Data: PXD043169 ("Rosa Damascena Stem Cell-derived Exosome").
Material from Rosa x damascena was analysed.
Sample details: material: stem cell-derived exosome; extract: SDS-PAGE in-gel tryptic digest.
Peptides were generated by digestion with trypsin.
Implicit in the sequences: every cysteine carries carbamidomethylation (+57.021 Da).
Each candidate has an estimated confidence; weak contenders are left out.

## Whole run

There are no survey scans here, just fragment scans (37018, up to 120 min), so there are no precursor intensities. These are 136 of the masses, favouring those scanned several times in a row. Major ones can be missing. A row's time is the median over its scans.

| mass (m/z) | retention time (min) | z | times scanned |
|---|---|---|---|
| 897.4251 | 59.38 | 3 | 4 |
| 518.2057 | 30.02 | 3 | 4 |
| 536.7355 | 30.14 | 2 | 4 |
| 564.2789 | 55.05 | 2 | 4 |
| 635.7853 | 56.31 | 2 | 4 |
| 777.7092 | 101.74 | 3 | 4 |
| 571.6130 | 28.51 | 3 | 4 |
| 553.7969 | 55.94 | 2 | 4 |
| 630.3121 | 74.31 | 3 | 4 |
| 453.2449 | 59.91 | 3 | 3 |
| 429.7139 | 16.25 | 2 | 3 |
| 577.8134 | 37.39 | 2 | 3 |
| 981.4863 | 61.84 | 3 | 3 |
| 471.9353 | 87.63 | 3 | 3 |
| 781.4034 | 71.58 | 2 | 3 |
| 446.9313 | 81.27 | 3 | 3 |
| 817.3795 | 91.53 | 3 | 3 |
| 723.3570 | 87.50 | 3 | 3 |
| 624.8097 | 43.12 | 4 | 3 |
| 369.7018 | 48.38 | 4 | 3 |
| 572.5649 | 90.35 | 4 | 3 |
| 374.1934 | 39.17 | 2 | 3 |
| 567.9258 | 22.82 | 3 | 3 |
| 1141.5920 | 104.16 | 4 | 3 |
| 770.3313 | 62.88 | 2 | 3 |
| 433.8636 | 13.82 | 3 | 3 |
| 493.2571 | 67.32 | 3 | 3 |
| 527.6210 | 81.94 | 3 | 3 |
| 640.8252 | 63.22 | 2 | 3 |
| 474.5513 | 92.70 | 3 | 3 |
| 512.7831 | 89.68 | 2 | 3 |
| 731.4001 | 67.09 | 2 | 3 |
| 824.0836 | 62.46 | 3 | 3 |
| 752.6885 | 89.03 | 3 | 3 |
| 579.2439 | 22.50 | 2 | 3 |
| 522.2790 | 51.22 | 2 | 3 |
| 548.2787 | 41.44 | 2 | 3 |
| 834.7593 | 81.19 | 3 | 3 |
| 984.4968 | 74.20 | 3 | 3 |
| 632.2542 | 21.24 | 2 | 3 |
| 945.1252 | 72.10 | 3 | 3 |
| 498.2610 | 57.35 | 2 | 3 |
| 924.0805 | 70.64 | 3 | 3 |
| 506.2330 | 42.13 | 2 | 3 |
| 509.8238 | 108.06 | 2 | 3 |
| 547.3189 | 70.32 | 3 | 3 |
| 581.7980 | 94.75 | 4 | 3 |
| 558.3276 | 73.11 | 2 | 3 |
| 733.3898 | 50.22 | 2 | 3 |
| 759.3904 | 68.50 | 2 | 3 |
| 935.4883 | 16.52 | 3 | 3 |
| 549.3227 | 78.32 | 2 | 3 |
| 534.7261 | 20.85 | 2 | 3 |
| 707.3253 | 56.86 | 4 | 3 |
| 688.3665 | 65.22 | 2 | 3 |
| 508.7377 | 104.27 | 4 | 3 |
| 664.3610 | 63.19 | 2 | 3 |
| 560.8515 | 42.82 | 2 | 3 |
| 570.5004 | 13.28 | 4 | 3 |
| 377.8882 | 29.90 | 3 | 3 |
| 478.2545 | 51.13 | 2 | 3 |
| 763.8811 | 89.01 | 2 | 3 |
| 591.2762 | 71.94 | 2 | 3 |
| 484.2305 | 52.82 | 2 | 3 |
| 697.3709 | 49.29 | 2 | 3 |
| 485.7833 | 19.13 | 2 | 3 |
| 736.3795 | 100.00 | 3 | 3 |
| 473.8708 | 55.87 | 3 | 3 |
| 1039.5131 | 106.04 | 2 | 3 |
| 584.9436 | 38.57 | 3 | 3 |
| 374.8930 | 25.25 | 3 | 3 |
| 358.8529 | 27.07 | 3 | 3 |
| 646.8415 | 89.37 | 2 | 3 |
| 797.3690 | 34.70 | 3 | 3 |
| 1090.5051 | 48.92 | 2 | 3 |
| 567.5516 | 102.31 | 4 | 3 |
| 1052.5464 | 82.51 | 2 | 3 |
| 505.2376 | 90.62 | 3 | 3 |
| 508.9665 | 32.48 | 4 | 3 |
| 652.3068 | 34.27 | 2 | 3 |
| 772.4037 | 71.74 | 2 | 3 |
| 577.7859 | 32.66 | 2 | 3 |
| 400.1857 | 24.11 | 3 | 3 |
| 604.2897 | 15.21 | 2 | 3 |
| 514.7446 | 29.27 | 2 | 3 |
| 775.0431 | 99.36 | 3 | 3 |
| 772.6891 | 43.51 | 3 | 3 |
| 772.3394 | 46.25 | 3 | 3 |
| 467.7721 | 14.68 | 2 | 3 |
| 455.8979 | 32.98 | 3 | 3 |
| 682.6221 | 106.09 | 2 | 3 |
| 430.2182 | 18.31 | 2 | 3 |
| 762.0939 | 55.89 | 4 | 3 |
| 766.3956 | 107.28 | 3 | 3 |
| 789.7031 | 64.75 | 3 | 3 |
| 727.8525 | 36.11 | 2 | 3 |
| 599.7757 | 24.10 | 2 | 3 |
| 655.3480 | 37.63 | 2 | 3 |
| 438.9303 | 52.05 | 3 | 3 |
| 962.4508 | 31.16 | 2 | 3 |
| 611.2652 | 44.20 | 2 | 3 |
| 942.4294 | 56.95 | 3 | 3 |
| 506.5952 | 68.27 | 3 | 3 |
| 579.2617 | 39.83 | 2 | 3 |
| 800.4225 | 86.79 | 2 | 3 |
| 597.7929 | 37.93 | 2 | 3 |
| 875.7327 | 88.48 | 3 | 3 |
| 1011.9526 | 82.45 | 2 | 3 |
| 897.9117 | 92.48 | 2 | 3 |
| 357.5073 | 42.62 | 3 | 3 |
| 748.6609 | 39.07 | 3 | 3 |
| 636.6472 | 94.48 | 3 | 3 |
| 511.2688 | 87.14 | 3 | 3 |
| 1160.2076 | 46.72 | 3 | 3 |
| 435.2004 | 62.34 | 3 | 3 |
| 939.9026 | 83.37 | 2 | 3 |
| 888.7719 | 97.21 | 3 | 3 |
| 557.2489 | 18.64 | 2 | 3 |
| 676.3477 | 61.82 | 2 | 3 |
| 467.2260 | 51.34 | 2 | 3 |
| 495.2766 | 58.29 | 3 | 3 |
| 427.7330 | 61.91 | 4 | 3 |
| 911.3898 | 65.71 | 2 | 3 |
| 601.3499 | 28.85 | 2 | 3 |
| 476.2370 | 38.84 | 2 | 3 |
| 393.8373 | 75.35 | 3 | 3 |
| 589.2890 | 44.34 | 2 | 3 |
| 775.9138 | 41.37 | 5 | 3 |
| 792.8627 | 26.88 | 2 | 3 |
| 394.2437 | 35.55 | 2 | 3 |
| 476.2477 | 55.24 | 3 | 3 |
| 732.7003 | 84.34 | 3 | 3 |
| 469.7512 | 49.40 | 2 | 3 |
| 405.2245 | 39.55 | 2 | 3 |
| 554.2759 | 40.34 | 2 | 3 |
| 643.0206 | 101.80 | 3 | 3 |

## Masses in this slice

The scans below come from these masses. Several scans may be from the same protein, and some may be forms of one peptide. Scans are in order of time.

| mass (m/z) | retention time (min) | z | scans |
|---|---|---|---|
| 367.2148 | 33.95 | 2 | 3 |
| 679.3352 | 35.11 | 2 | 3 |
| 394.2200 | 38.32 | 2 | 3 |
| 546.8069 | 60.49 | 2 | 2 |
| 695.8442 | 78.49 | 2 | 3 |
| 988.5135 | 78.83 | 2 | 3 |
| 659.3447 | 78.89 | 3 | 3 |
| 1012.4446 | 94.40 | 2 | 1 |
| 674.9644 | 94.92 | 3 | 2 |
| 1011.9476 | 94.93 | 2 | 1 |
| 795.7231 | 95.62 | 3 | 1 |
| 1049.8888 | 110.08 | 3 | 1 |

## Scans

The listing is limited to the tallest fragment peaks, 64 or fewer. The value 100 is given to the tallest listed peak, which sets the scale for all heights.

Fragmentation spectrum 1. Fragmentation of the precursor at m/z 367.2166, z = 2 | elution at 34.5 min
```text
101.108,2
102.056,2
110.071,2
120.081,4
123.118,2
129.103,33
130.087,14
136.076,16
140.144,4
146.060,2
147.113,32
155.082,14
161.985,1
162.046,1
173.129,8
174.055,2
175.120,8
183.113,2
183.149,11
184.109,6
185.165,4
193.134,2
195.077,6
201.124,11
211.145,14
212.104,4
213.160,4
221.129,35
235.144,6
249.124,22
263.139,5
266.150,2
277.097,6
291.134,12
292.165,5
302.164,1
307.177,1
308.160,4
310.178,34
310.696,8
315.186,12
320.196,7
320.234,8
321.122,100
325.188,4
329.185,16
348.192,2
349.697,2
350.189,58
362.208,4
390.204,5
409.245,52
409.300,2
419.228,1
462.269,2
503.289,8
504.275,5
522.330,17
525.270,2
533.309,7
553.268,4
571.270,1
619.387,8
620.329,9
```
What each peak is: no ion series assigned
Matches: unassigned

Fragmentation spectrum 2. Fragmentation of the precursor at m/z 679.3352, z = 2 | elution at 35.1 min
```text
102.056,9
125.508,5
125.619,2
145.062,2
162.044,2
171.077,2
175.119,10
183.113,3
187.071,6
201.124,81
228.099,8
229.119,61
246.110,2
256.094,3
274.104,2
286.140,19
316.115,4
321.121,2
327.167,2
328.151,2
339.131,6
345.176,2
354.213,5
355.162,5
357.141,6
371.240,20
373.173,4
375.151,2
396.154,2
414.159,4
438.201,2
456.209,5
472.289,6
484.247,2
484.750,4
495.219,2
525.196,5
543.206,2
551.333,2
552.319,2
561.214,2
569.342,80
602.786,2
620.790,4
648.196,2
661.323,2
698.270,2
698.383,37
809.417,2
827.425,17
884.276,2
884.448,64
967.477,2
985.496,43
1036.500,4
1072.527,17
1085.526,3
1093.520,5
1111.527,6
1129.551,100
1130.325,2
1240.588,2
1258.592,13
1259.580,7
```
What each peak is: {"102.056": "imm. E", "145.062": "int(GS)", "175.119": "y1", "187.071": "int(EG)", "201.124": "a2", "228.099": "int(GST-H2O)", "229.119": "b2", "246.110": "int(GST)", "256.094": "int(EGS-H2O)", "274.104": "int(EGS)", "286.140": "b3", "316.115": "int(GEE)", "328.151": "int(EPT)", "345.176": "a4", "354.213": "y3-NH3", "355.162": "b4-H2O", "371.240": "y3", "373.173": "b4", "375.151": "int(EGST)", "456.209": "b5-H2O", "472.289": "y4", "484.247": "y9-H2O 2+", "551.333": "y5-H2O", "552.319": "y5-NH3", "569.342": "y5", "620.790": "y12-H2O 2+", "698.383": "y6", "809.417": "y7-H2O", "827.425": "y7", "884.448": "y8", "967.477": "y9-H2O", "985.496": "y9", "1072.527": "y10", "1129.551": "y11", "1240.588": "y12-H2O", "1258.592": "y12"}
Matches:
1. VEGSTGEEPTPVR (0.99)
From: Alpha-mannosidase (RchiOBHm_Chr2g0099201, A0A2P6RLT0, Rosa chinensis)

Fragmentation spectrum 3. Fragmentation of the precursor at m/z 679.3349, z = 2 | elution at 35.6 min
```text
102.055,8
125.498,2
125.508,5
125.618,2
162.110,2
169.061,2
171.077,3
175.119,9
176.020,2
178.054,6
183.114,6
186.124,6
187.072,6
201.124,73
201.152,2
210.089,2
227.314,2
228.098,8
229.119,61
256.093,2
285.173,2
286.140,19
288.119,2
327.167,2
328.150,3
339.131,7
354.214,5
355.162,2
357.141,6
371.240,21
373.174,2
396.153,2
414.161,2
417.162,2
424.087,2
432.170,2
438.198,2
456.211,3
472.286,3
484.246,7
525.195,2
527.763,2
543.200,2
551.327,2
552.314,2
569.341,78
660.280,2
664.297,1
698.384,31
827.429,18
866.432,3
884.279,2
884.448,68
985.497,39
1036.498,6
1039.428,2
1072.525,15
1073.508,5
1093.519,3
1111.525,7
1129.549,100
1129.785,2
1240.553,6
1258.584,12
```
The same precursor as scan 2. Shared peaks include scan 2's y5, y6, y7, y8, y9, y10, y11 and y12.
What each peak is: {"102.055": "imm. E", "169.061": "int(EG-H2O)", "175.119": "y1", "187.072": "int(EG)", "201.124": "a2", "229.119": "b2", "286.140": "b3", "288.119": "int(TGE)", "328.150": "int(EPT)", "354.214": "y3-NH3", "355.162": "b4-H2O", "371.240": "y3", "373.174": "b4", "417.162": "int(TGEE)", "456.211": "b5-H2O", "472.286": "y4", "484.246": "y9-H2O 2+", "527.763": "y10-H2O 2+", "551.327": "y5-H2O", "552.314": "y5-NH3", "569.341": "y5", "660.280": "b7", "698.384": "y6", "827.429": "y7", "866.432": "y8-H2O", "884.448": "y8", "985.497": "y9", "1072.525": "y10", "1129.549": "y11", "1258.584": "y12"}
Matches:
1. VEGSTGEEPTPVR (0.99)
From: Alpha-mannosidase (RchiOBHm_Chr2g0099201, A0A2P6RLT0, Rosa chinensis)

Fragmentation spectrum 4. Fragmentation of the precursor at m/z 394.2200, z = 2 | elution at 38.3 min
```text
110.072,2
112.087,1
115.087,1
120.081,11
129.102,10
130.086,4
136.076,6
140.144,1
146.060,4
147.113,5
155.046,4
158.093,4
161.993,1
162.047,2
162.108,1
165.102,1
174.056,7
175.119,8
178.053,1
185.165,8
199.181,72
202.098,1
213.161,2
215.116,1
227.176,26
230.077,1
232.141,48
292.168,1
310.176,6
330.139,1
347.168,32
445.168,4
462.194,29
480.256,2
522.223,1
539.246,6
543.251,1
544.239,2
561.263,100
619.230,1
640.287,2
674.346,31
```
What each peak is: {"112.087": "imm. R-NH3", "158.093": "y1-NH3", "175.119": "y1", "185.165": "int(LV-CO)", "199.181": "a2", "213.161": "int(LV)", "215.116": "y2-NH3", "227.176": "b2", "232.141": "y2", "330.139": "y3-NH3", "347.168": "y3", "445.168": "y4-NH3", "462.194": "y4", "543.251": "y5-H2O", "544.239": "y5-NH3", "561.263": "y5", "674.346": "y6"}
Matches:
1. LLVDDGR (0.99)
From: Alpha-mannosidase (RchiOBHm_Chr2g0099201, A0A2P6RLT0, Rosa chinensis)

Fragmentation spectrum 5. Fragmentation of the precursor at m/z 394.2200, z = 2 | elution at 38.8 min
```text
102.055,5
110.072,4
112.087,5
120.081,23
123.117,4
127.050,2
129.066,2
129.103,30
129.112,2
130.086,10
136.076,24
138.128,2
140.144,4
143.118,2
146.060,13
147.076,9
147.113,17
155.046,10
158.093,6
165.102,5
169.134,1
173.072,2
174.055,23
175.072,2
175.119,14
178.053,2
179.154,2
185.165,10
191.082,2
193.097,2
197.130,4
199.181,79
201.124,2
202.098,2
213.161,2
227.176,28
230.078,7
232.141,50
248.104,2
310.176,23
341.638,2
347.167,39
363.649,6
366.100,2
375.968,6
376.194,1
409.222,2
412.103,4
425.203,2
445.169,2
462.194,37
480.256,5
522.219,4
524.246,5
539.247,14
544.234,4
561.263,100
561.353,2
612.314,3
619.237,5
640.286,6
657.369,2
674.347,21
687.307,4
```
Same precursor as scan 4. Recurring here: that scan's b2, y1, y2, y3, y4, y5 and y6.
What each peak is: {"112.087": "imm. R-NH3", "129.112": "imm. R", "158.093": "y1-NH3", "175.119": "y1", "185.165": "int(LV-CO)", "199.181": "a2", "213.161": "int(LV)", "227.176": "b2", "232.141": "y2", "347.167": "y3", "445.169": "y4-NH3", "462.194": "y4", "544.234": "y5-NH3", "561.263": "y5", "674.347": "y6"}
Matches:
1. LLVDDGR (0.99)
From: Alpha-mannosidase (RchiOBHm_Chr2g0099201, A0A2P6RLT0, Rosa chinensis)

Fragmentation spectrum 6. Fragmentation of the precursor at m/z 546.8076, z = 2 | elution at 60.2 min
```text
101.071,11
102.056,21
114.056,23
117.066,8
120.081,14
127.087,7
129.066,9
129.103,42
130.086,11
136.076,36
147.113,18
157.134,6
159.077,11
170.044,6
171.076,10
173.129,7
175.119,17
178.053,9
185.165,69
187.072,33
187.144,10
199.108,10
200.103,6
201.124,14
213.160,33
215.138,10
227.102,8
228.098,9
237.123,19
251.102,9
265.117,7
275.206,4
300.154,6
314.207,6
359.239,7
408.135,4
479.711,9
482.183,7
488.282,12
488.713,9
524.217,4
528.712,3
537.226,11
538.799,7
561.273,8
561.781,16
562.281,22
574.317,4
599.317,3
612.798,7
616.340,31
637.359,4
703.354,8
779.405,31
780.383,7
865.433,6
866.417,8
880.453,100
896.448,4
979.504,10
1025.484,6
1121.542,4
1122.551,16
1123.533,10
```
What each peak is: {"101.071": "imm. Q", "102.056": "imm. E", "136.076": "imm. Y", "175.119": "y1", "185.165": "a2", "213.160": "b2", "314.207": "b3", "359.239": "y3", "488.282": "y4", "599.317": "y5-NH3", "616.340": "y5", "779.405": "y6", "880.453": "y7"}
Matches:
1. LVTYQEIAR (0.99)
From: Putative LysM domain-containing protein (RchiOBHm_Chr6g0280171, A0A2P6PT64, Rosa chinensis)

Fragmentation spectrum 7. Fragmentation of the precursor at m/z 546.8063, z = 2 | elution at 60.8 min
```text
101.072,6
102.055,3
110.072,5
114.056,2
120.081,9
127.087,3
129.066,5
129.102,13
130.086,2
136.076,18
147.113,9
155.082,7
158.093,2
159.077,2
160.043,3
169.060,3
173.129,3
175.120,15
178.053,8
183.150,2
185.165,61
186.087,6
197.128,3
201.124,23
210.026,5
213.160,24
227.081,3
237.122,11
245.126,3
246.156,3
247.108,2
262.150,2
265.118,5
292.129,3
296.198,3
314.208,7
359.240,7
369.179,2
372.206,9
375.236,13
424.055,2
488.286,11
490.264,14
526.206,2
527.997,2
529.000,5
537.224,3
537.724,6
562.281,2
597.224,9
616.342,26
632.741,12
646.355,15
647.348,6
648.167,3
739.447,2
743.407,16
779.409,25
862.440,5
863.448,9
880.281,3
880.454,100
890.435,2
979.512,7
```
The same precursor as scan 6. The peaks in common include that scan's b2, b3, y1, y3, y4, y5, y6 and y7.
What each peak is: {"101.072": "imm. Q", "102.055": "imm. E", "136.076": "imm. Y", "158.093": "y1-NH3", "173.129": "int(VT-CO)", "175.120": "y1", "185.165": "a2", "201.124": "int(VT)", "213.160": "b2", "237.122": "int(TY-CO)", "246.156": "y2", "247.108": "int(TY-H2O)", "265.118": "int(TY)", "292.129": "int(YQ)", "296.198": "b3-H2O", "314.208": "b3", "359.240": "y3", "488.286": "y4", "490.264": "y8 2+", "616.342": "y5", "779.409": "y6", "862.440": "y7-H2O", "880.454": "y7", "979.512": "y8"}
Matches:
1. LVTYQEIAR (0.99)
From: Putative LysM domain-containing protein (RchiOBHm_Chr6g0280171, A0A2P6PT64, Rosa chinensis)

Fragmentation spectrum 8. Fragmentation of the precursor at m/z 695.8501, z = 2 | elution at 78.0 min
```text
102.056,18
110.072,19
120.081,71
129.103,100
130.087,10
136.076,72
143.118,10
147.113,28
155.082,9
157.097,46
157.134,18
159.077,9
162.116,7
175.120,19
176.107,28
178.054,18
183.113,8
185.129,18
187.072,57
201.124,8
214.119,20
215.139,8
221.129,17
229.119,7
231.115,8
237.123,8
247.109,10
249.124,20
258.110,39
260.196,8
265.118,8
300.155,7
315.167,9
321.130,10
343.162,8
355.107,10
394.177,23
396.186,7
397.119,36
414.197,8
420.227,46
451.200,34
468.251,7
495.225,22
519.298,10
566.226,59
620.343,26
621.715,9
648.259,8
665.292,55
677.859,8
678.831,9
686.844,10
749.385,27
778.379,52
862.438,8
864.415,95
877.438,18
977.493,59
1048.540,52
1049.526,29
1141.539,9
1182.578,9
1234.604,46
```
What each peak is: {"102.056": "imm. E", "129.103": "a2", "130.087": "y1-NH3", "147.113": "y1", "157.097": "b2", "214.119": "b3", "258.110": "int(GEA)", "260.196": "y2", "300.155": "int(ALD)", "315.167": "a4", "343.162": "b4", "396.186": "b5-H2O", "414.197": "b5", "420.227": "y3", "519.298": "y4", "620.343": "y5", "686.844": "parent-H2O 2+", "749.385": "y6", "864.415": "y7", "977.493": "y8", "1048.540": "y9", "1234.604": "y11"}
Matches:
1. GVGEALDETVCIK (0.99)
From: Alpha-mannosidase (RchiOBHm_Chr2g0099201, A0A2P6RLT0, Rosa chinensis)

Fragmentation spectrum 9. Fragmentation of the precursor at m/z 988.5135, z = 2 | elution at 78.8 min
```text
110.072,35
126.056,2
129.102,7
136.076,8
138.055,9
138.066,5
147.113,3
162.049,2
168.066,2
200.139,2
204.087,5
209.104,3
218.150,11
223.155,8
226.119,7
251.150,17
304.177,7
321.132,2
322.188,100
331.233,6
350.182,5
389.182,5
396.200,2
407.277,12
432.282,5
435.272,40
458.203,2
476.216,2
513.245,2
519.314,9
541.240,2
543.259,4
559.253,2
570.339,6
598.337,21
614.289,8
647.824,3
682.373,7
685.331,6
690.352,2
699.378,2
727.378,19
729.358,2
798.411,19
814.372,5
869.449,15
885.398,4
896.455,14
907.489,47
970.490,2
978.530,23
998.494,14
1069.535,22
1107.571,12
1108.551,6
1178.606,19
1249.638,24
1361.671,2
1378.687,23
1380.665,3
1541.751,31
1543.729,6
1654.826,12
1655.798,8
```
What each peak is: {"110.072": "imm. H", "129.102": "y1-H2O", "136.076": "imm. Y", "147.113": "y1", "200.139": "y2-H2O", "209.104": "int(AH)", "218.150": "y2", "223.155": "int(HL-CO)", "226.119": "int(PQ)", "251.150": "int(HL)", "304.177": "b3-H2O", "322.188": "b3", "331.233": "y3", "389.182": "int(PQY)", "407.277": "a4", "432.282": "y4", "435.272": "b4", "476.216": "int(PQYS)", "519.314": "y5", "543.259": "int(HLYE)", "570.339": "a5", "598.337": "b5", "647.824": "b12 2+", "682.373": "y6", "727.378": "b6", "729.358": "b13 2+", "798.411": "b7", "869.449": "b8", "896.455": "y16 2+", "907.489": "y8", "978.530": "y9", "998.494": "b9", "1069.535": "b10", "1107.571": "y10", "1178.606": "y11", "1249.638": "y12", "1361.671": "y13-NH3", "1378.687": "y13", "1541.751": "y14", "1654.826": "y15"}
Matches:
1. LAHLYEAAEAPQYSTLAK (0.99)
From: Alpha-mannosidase (RchiOBHm_Chr2g0099201, A0A2P6RLT0, Rosa chinensis)

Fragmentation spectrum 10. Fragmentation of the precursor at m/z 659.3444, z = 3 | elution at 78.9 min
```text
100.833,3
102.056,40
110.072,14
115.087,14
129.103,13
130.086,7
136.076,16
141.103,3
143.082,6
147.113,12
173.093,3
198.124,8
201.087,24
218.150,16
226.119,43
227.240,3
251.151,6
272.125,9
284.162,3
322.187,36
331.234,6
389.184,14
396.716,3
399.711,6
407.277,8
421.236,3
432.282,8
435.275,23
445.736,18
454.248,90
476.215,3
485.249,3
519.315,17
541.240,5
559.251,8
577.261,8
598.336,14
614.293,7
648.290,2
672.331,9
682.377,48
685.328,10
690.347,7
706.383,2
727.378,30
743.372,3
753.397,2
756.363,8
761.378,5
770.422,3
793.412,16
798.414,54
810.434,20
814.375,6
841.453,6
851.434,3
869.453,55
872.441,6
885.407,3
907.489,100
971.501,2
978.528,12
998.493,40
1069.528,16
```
The same neutral mass as scan 9, at another charge and at about the same time. Recurring here: that scan's y1, y2, y3, y4, y5, y6, y8 and y9.
What each peak is: {"102.056": "imm. E", "110.072": "imm. H", "115.087": "int(AA-CO)", "129.103": "y1-H2O", "130.086": "y1-NH3", "136.076": "imm. Y", "143.082": "int(AA)", "147.113": "y1", "173.093": "int(EA-CO)", "198.124": "int(PQ-CO)", "201.087": "int(EA)", "218.150": "y2", "226.119": "int(PQ)", "251.151": "int(HL)", "272.125": "int(EAA)", "322.187": "b3", "331.234": "y3", "389.184": "int(PQY)", "396.716": "y7-H2O 2+", "399.711": "b7 2+", "407.277": "a4", "432.282": "y4", "435.275": "b4", "445.736": "y8-NH3 2+", "454.248": "y8 2+", "476.215": "int(PQYS)", "485.249": "int(AHLY)", "519.315": "y5", "577.261": "int(PQYST)", "598.336": "b5", "682.377": "y6", "690.347": "int(PQYSTL)", "727.378": "b6", "770.422": "a7", "793.412": "y7-NH3", "798.414": "b7", "810.434": "y7", "841.453": "a8", "851.434": "b8-H2O", "869.453": "b8", "907.489": "y8", "978.528": "y9", "998.493": "b9", "1069.528": "b10"}
Matches:
1. LAHLYEAAEAPQYSTLAK (0.99)
From: Alpha-mannosidase (RchiOBHm_Chr2g0099201, A0A2P6RLT0, Rosa chinensis)

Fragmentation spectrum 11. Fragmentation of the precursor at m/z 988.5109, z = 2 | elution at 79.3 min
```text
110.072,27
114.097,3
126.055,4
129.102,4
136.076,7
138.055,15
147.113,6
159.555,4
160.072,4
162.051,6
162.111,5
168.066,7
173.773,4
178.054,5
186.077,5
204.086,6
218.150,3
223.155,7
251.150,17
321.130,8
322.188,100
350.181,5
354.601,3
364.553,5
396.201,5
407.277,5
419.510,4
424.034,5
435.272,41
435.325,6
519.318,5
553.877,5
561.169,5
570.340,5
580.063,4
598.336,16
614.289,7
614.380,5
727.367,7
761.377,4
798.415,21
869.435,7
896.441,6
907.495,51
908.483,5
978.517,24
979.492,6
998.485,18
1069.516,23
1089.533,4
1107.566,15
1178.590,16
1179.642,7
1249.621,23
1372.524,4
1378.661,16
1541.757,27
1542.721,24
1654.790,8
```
Same neutral mass as scan 10, in a different charge state and at about the same time. Recurring here: scan 10's b8, b9, b10, y1, y2, y5, y8 and y9.
What each peak is: {"110.072": "imm. H", "129.102": "y1-H2O", "136.076": "imm. Y", "147.113": "y1", "218.150": "y2", "223.155": "int(HL-CO)", "251.150": "int(HL)", "322.188": "b3", "407.277": "a4", "435.272": "b4", "519.318": "y5", "570.340": "a5", "598.336": "b5", "727.367": "b6", "798.415": "b7", "869.435": "b8", "896.441": "y16 2+", "907.495": "y8", "978.517": "y9", "979.492": "parent-H2O 2+", "998.485": "b9", "1069.516": "b10", "1107.566": "y10", "1178.590": "y11", "1249.621": "y12", "1378.661": "y13", "1541.757": "y14"}
Matches:
1. LAHLYEAAEAPQYSTLAK (0.99)
From: Alpha-mannosidase (RchiOBHm_Chr2g0099201, A0A2P6RLT0, Rosa chinensis)

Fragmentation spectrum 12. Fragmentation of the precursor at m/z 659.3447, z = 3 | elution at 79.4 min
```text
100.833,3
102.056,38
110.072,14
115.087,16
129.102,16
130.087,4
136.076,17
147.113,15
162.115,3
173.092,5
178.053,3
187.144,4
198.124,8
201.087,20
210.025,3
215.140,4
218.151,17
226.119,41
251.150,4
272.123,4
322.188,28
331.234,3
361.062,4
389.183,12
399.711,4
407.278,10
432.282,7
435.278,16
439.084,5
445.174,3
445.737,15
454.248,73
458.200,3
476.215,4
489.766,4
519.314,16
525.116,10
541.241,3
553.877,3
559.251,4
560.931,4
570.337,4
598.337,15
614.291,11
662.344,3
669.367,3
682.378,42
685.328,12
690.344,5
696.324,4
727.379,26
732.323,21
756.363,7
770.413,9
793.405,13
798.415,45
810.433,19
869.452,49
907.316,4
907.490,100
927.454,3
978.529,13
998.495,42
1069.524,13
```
The same neutral mass as scan 9, at another charge. Shared peaks include scan 9's y1, y2, y3, y4, y5, y6, y8 and y9.
What each peak is: {"102.056": "imm. E", "110.072": "imm. H", "129.102": "y1-H2O", "130.087": "y1-NH3", "136.076": "imm. Y", "147.113": "y1", "173.092": "int(EA-CO)", "187.144": "int(TL-CO)", "198.124": "int(PQ-CO)", "201.087": "int(EA)", "215.140": "int(TL)", "218.151": "y2", "226.119": "int(PQ)", "251.150": "int(HL)", "272.123": "int(EAA)", "322.188": "b3", "331.234": "y3", "389.183": "int(PQY)", "399.711": "b7 2+", "432.282": "y4", "445.737": "y8-NH3 2+", "454.248": "y8 2+", "476.215": "int(PQYS)", "489.766": "y9 2+", "519.314": "y5", "570.337": "a5", "598.337": "b5", "682.378": "y6", "690.344": "int(PQYSTL)", "727.379": "b6", "793.405": "y7-NH3", "798.415": "b7", "810.433": "y7", "869.452": "b8", "907.490": "y8", "978.529": "y9", "998.495": "b9", "1069.524": "b10"}
Matches:
1. LAHLYEAAEAPQYSTLAK (0.99)
From: Alpha-mannosidase (RchiOBHm_Chr2g0099201, A0A2P6RLT0, Rosa chinensis)

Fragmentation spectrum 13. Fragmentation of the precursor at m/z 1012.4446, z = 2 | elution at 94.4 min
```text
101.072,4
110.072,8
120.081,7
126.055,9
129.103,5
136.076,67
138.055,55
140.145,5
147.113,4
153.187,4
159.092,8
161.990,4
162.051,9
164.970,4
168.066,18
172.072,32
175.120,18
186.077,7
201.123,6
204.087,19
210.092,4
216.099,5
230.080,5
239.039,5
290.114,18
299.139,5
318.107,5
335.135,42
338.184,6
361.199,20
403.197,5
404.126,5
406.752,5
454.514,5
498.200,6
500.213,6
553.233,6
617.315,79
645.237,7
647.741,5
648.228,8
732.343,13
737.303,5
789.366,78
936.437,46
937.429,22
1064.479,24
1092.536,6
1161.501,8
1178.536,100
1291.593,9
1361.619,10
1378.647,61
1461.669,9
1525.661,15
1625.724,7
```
What each peak is: {"101.072": "imm. Q", "120.081": "imm. F", "136.076": "imm. Y", "159.092": "imm. W", "172.072": "b2", "175.120": "y1", "201.123": "int(SI)", "230.080": "int(GDG)", "318.107": "b3-NH3", "335.135": "b3", "361.199": "y2", "498.200": "b4", "617.315": "y5", "645.237": "b5", "732.343": "y6", "789.366": "y7", "936.437": "y8", "1064.479": "y9", "1161.501": "y10-NH3", "1178.536": "y10", "1361.619": "y12-NH3", "1378.647": "y12"}
Matches:
1. GNYYM(ox)SINQFGDGAQWR isolated at M+1 (0.99)
From: Alpha-mannosidase (RchiOBHm_Chr2g0099201, A0A2P6RLT0, Rosa chinensis)

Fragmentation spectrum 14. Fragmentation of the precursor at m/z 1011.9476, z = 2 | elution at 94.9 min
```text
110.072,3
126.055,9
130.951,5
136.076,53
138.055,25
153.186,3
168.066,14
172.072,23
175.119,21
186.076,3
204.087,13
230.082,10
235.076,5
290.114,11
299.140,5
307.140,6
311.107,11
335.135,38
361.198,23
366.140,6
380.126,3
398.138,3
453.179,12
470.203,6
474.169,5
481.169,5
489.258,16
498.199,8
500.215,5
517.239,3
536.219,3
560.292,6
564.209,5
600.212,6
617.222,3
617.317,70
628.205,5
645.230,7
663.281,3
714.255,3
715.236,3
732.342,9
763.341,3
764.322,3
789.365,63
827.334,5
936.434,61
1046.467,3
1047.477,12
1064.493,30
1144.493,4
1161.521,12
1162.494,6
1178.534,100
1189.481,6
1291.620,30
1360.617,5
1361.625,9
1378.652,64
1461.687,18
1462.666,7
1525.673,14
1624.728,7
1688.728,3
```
What each peak is: {"136.076": "imm. Y", "172.072": "b2", "175.119": "y1", "235.076": "int(M(ox)S)", "307.140": "a3", "311.107": "int(YM(ox))", "335.135": "b3", "361.198": "y2", "380.126": "int(YM(ox)S-H2O)", "398.138": "int(YM(ox)S)", "470.203": "a4", "474.169": "int(YYM(ox))", "481.169": "b4-NH3", "489.258": "y3", "498.199": "b4", "560.292": "y4", "617.317": "y5", "628.205": "b5-NH3", "645.230": "b5", "714.255": "b6-H2O", "715.236": "b6-NH3", "732.342": "y6", "763.341": "y13 2+", "789.365": "y7", "827.334": "b7-H2O", "936.434": "y8", "1064.493": "y9", "1178.534": "y10", "1291.620": "y11", "1361.625": "y12-NH3", "1378.652": "y12", "1461.687": "y13-CH4SO", "1525.673": "y13"}
Matches:
1. GNYYM(ox)SINQFGDGAQWR (0.99)
From: Alpha-mannosidase (RchiOBHm_Chr2g0099201, A0A2P6RLT0, Rosa chinensis)

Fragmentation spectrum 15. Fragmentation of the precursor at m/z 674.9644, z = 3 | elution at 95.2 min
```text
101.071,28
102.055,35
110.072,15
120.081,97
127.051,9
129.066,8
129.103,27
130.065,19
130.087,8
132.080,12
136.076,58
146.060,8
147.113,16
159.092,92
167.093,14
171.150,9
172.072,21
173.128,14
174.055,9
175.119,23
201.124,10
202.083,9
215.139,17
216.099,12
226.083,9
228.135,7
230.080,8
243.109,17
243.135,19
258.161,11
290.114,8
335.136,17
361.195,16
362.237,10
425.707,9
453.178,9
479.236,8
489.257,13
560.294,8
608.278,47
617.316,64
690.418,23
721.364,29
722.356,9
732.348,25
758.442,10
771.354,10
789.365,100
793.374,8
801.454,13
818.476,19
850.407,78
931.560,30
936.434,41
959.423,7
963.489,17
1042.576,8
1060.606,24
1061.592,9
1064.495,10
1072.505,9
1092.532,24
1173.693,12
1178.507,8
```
The same neutral mass as scan 14, in a different charge state and at about the same time. Shared peaks include scan 14's y2, y3, y4, y5, y6, y7, y8 and y9.
What each peak is: {"101.071": "imm. Q", "120.081": "imm. F", "129.066": "int(GA)", "136.076": "imm. Y", "159.092": "imm. W", "172.072": "b2", "173.128": "int(SI-CO)", "175.119": "y1", "201.124": "int(SI)", "228.135": "int(IN)", "243.109": "int(NQ)", "335.136": "b3", "361.195": "y2", "489.257": "y3", "560.294": "y4", "617.316": "y5", "732.348": "y6", "771.354": "y7-H2O", "789.365": "y7", "936.434": "y8", "1064.495": "y9"}
Matches:
1. GNYYM(ox)SINQFGDGAQWR (0.99)
From: Alpha-mannosidase (RchiOBHm_Chr2g0099201, A0A2P6RLT0, Rosa chinensis)

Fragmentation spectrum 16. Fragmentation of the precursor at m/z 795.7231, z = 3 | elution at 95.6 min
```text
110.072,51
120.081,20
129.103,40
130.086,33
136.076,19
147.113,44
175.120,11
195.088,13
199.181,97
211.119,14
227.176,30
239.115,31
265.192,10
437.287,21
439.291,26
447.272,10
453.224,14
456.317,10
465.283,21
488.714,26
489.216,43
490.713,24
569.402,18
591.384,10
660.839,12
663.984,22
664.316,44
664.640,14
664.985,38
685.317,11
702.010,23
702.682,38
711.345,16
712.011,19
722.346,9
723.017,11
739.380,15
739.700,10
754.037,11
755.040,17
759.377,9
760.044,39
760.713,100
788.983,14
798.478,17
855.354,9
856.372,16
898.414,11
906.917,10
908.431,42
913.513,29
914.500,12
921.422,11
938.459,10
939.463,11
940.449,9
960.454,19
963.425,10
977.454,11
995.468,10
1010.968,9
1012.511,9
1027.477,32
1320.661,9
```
What each peak is: no ion series assigned
Matches: unassigned

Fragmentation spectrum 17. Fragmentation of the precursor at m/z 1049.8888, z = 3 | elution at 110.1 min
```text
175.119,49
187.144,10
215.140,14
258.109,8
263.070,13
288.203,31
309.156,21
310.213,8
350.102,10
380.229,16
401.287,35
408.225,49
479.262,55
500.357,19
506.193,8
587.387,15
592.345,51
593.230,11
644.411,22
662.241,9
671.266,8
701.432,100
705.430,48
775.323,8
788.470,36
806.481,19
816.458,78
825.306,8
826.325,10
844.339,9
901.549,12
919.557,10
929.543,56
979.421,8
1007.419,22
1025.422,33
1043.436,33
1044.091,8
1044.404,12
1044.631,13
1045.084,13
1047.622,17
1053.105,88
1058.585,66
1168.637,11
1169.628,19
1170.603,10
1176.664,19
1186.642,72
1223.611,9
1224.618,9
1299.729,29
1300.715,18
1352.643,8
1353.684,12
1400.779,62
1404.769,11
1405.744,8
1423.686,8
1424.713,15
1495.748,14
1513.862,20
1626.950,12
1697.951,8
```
What each peak is: {"175.119": "y1", "187.144": "int(IT-CO)", "215.140": "int(IT)", "258.109": "int(QE)", "263.070": "int(M(ox)D)", "288.203": "y2", "309.156": "int(PPN)", "350.102": "int(M(ox)DS)", "401.287": "y3", "408.225": "int(PPNV)", "479.262": "int(PPNVA)", "500.357": "y4", "506.193": "b5", "587.387": "y5", "592.345": "int(PPNVAL)", "593.230": "b6", "644.411": "y6", "662.241": "b7-H2O", "701.432": "y7", "816.458": "y8", "825.306": "b8-H2O", "929.543": "y9", "1025.422": "b10-H2O", "1043.436": "b10", "1044.091": "y20-H2O 2+", "1053.105": "y20 2+", "1058.585": "y10", "1168.637": "y11-H2O", "1169.628": "y11-NH3", "1186.642": "y11", "1299.729": "y12", "1400.779": "y13", "1513.862": "y14", "1626.950": "y15"}
Matches:
1. GSVM(ox)DSSYSLPPNVALITLQELDGGSVLLR (0.90)
From: Alpha-mannosidase (RchiOBHm_Chr2g0099201, A0A2P6RLT0, Rosa chinensis)

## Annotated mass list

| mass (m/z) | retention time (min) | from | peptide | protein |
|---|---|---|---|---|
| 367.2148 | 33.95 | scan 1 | unassigned | - |
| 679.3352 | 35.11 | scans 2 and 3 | VEGSTGEEPTPVR | Alpha-mannosidase (A0A2P6RLT0) |
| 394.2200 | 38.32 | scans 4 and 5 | LLVDDGR | Alpha-mannosidase (A0A2P6RLT0) |
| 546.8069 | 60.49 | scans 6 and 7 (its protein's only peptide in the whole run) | LVTYQEIAR | Putative LysM domain-containing protein (A0A2P6PT64) (rests on one peptide) |
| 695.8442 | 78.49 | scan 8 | GVGEALDETVCIK | Alpha-mannosidase (A0A2P6RLT0) |
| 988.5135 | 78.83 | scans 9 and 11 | LAHLYEAAEAPQYSTLAK | Alpha-mannosidase (A0A2P6RLT0) |
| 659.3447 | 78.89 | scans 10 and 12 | LAHLYEAAEAPQYSTLAK | Alpha-mannosidase (A0A2P6RLT0) |
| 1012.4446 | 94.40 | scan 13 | GNYYM(ox)SINQFGDGAQWR isolated at M+1 | Alpha-mannosidase (A0A2P6RLT0) |
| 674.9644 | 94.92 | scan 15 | GNYYM(ox)SINQFGDGAQWR | Alpha-mannosidase (A0A2P6RLT0) |
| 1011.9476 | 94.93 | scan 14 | GNYYM(ox)SINQFGDGAQWR | Alpha-mannosidase (A0A2P6RLT0) |
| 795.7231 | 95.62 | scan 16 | unassigned | - |
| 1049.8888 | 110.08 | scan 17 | GSVM(ox)DSSYSLPPNVALITLQELDGGSVLLR | Alpha-mannosidase (A0A2P6RLT0) |

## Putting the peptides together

- Scans 2, 3, 4, 5, 8, 9, 10, 11, 12, 13, 14, 15 and 17: 6 peptides of Alpha-mannosidase (RchiOBHm_Chr2g0099201, A0A2P6RLT0, Rosa chinensis). These scans cover residues 808-827, 838-854, 885-932 and 968-980 of its 1005 residues.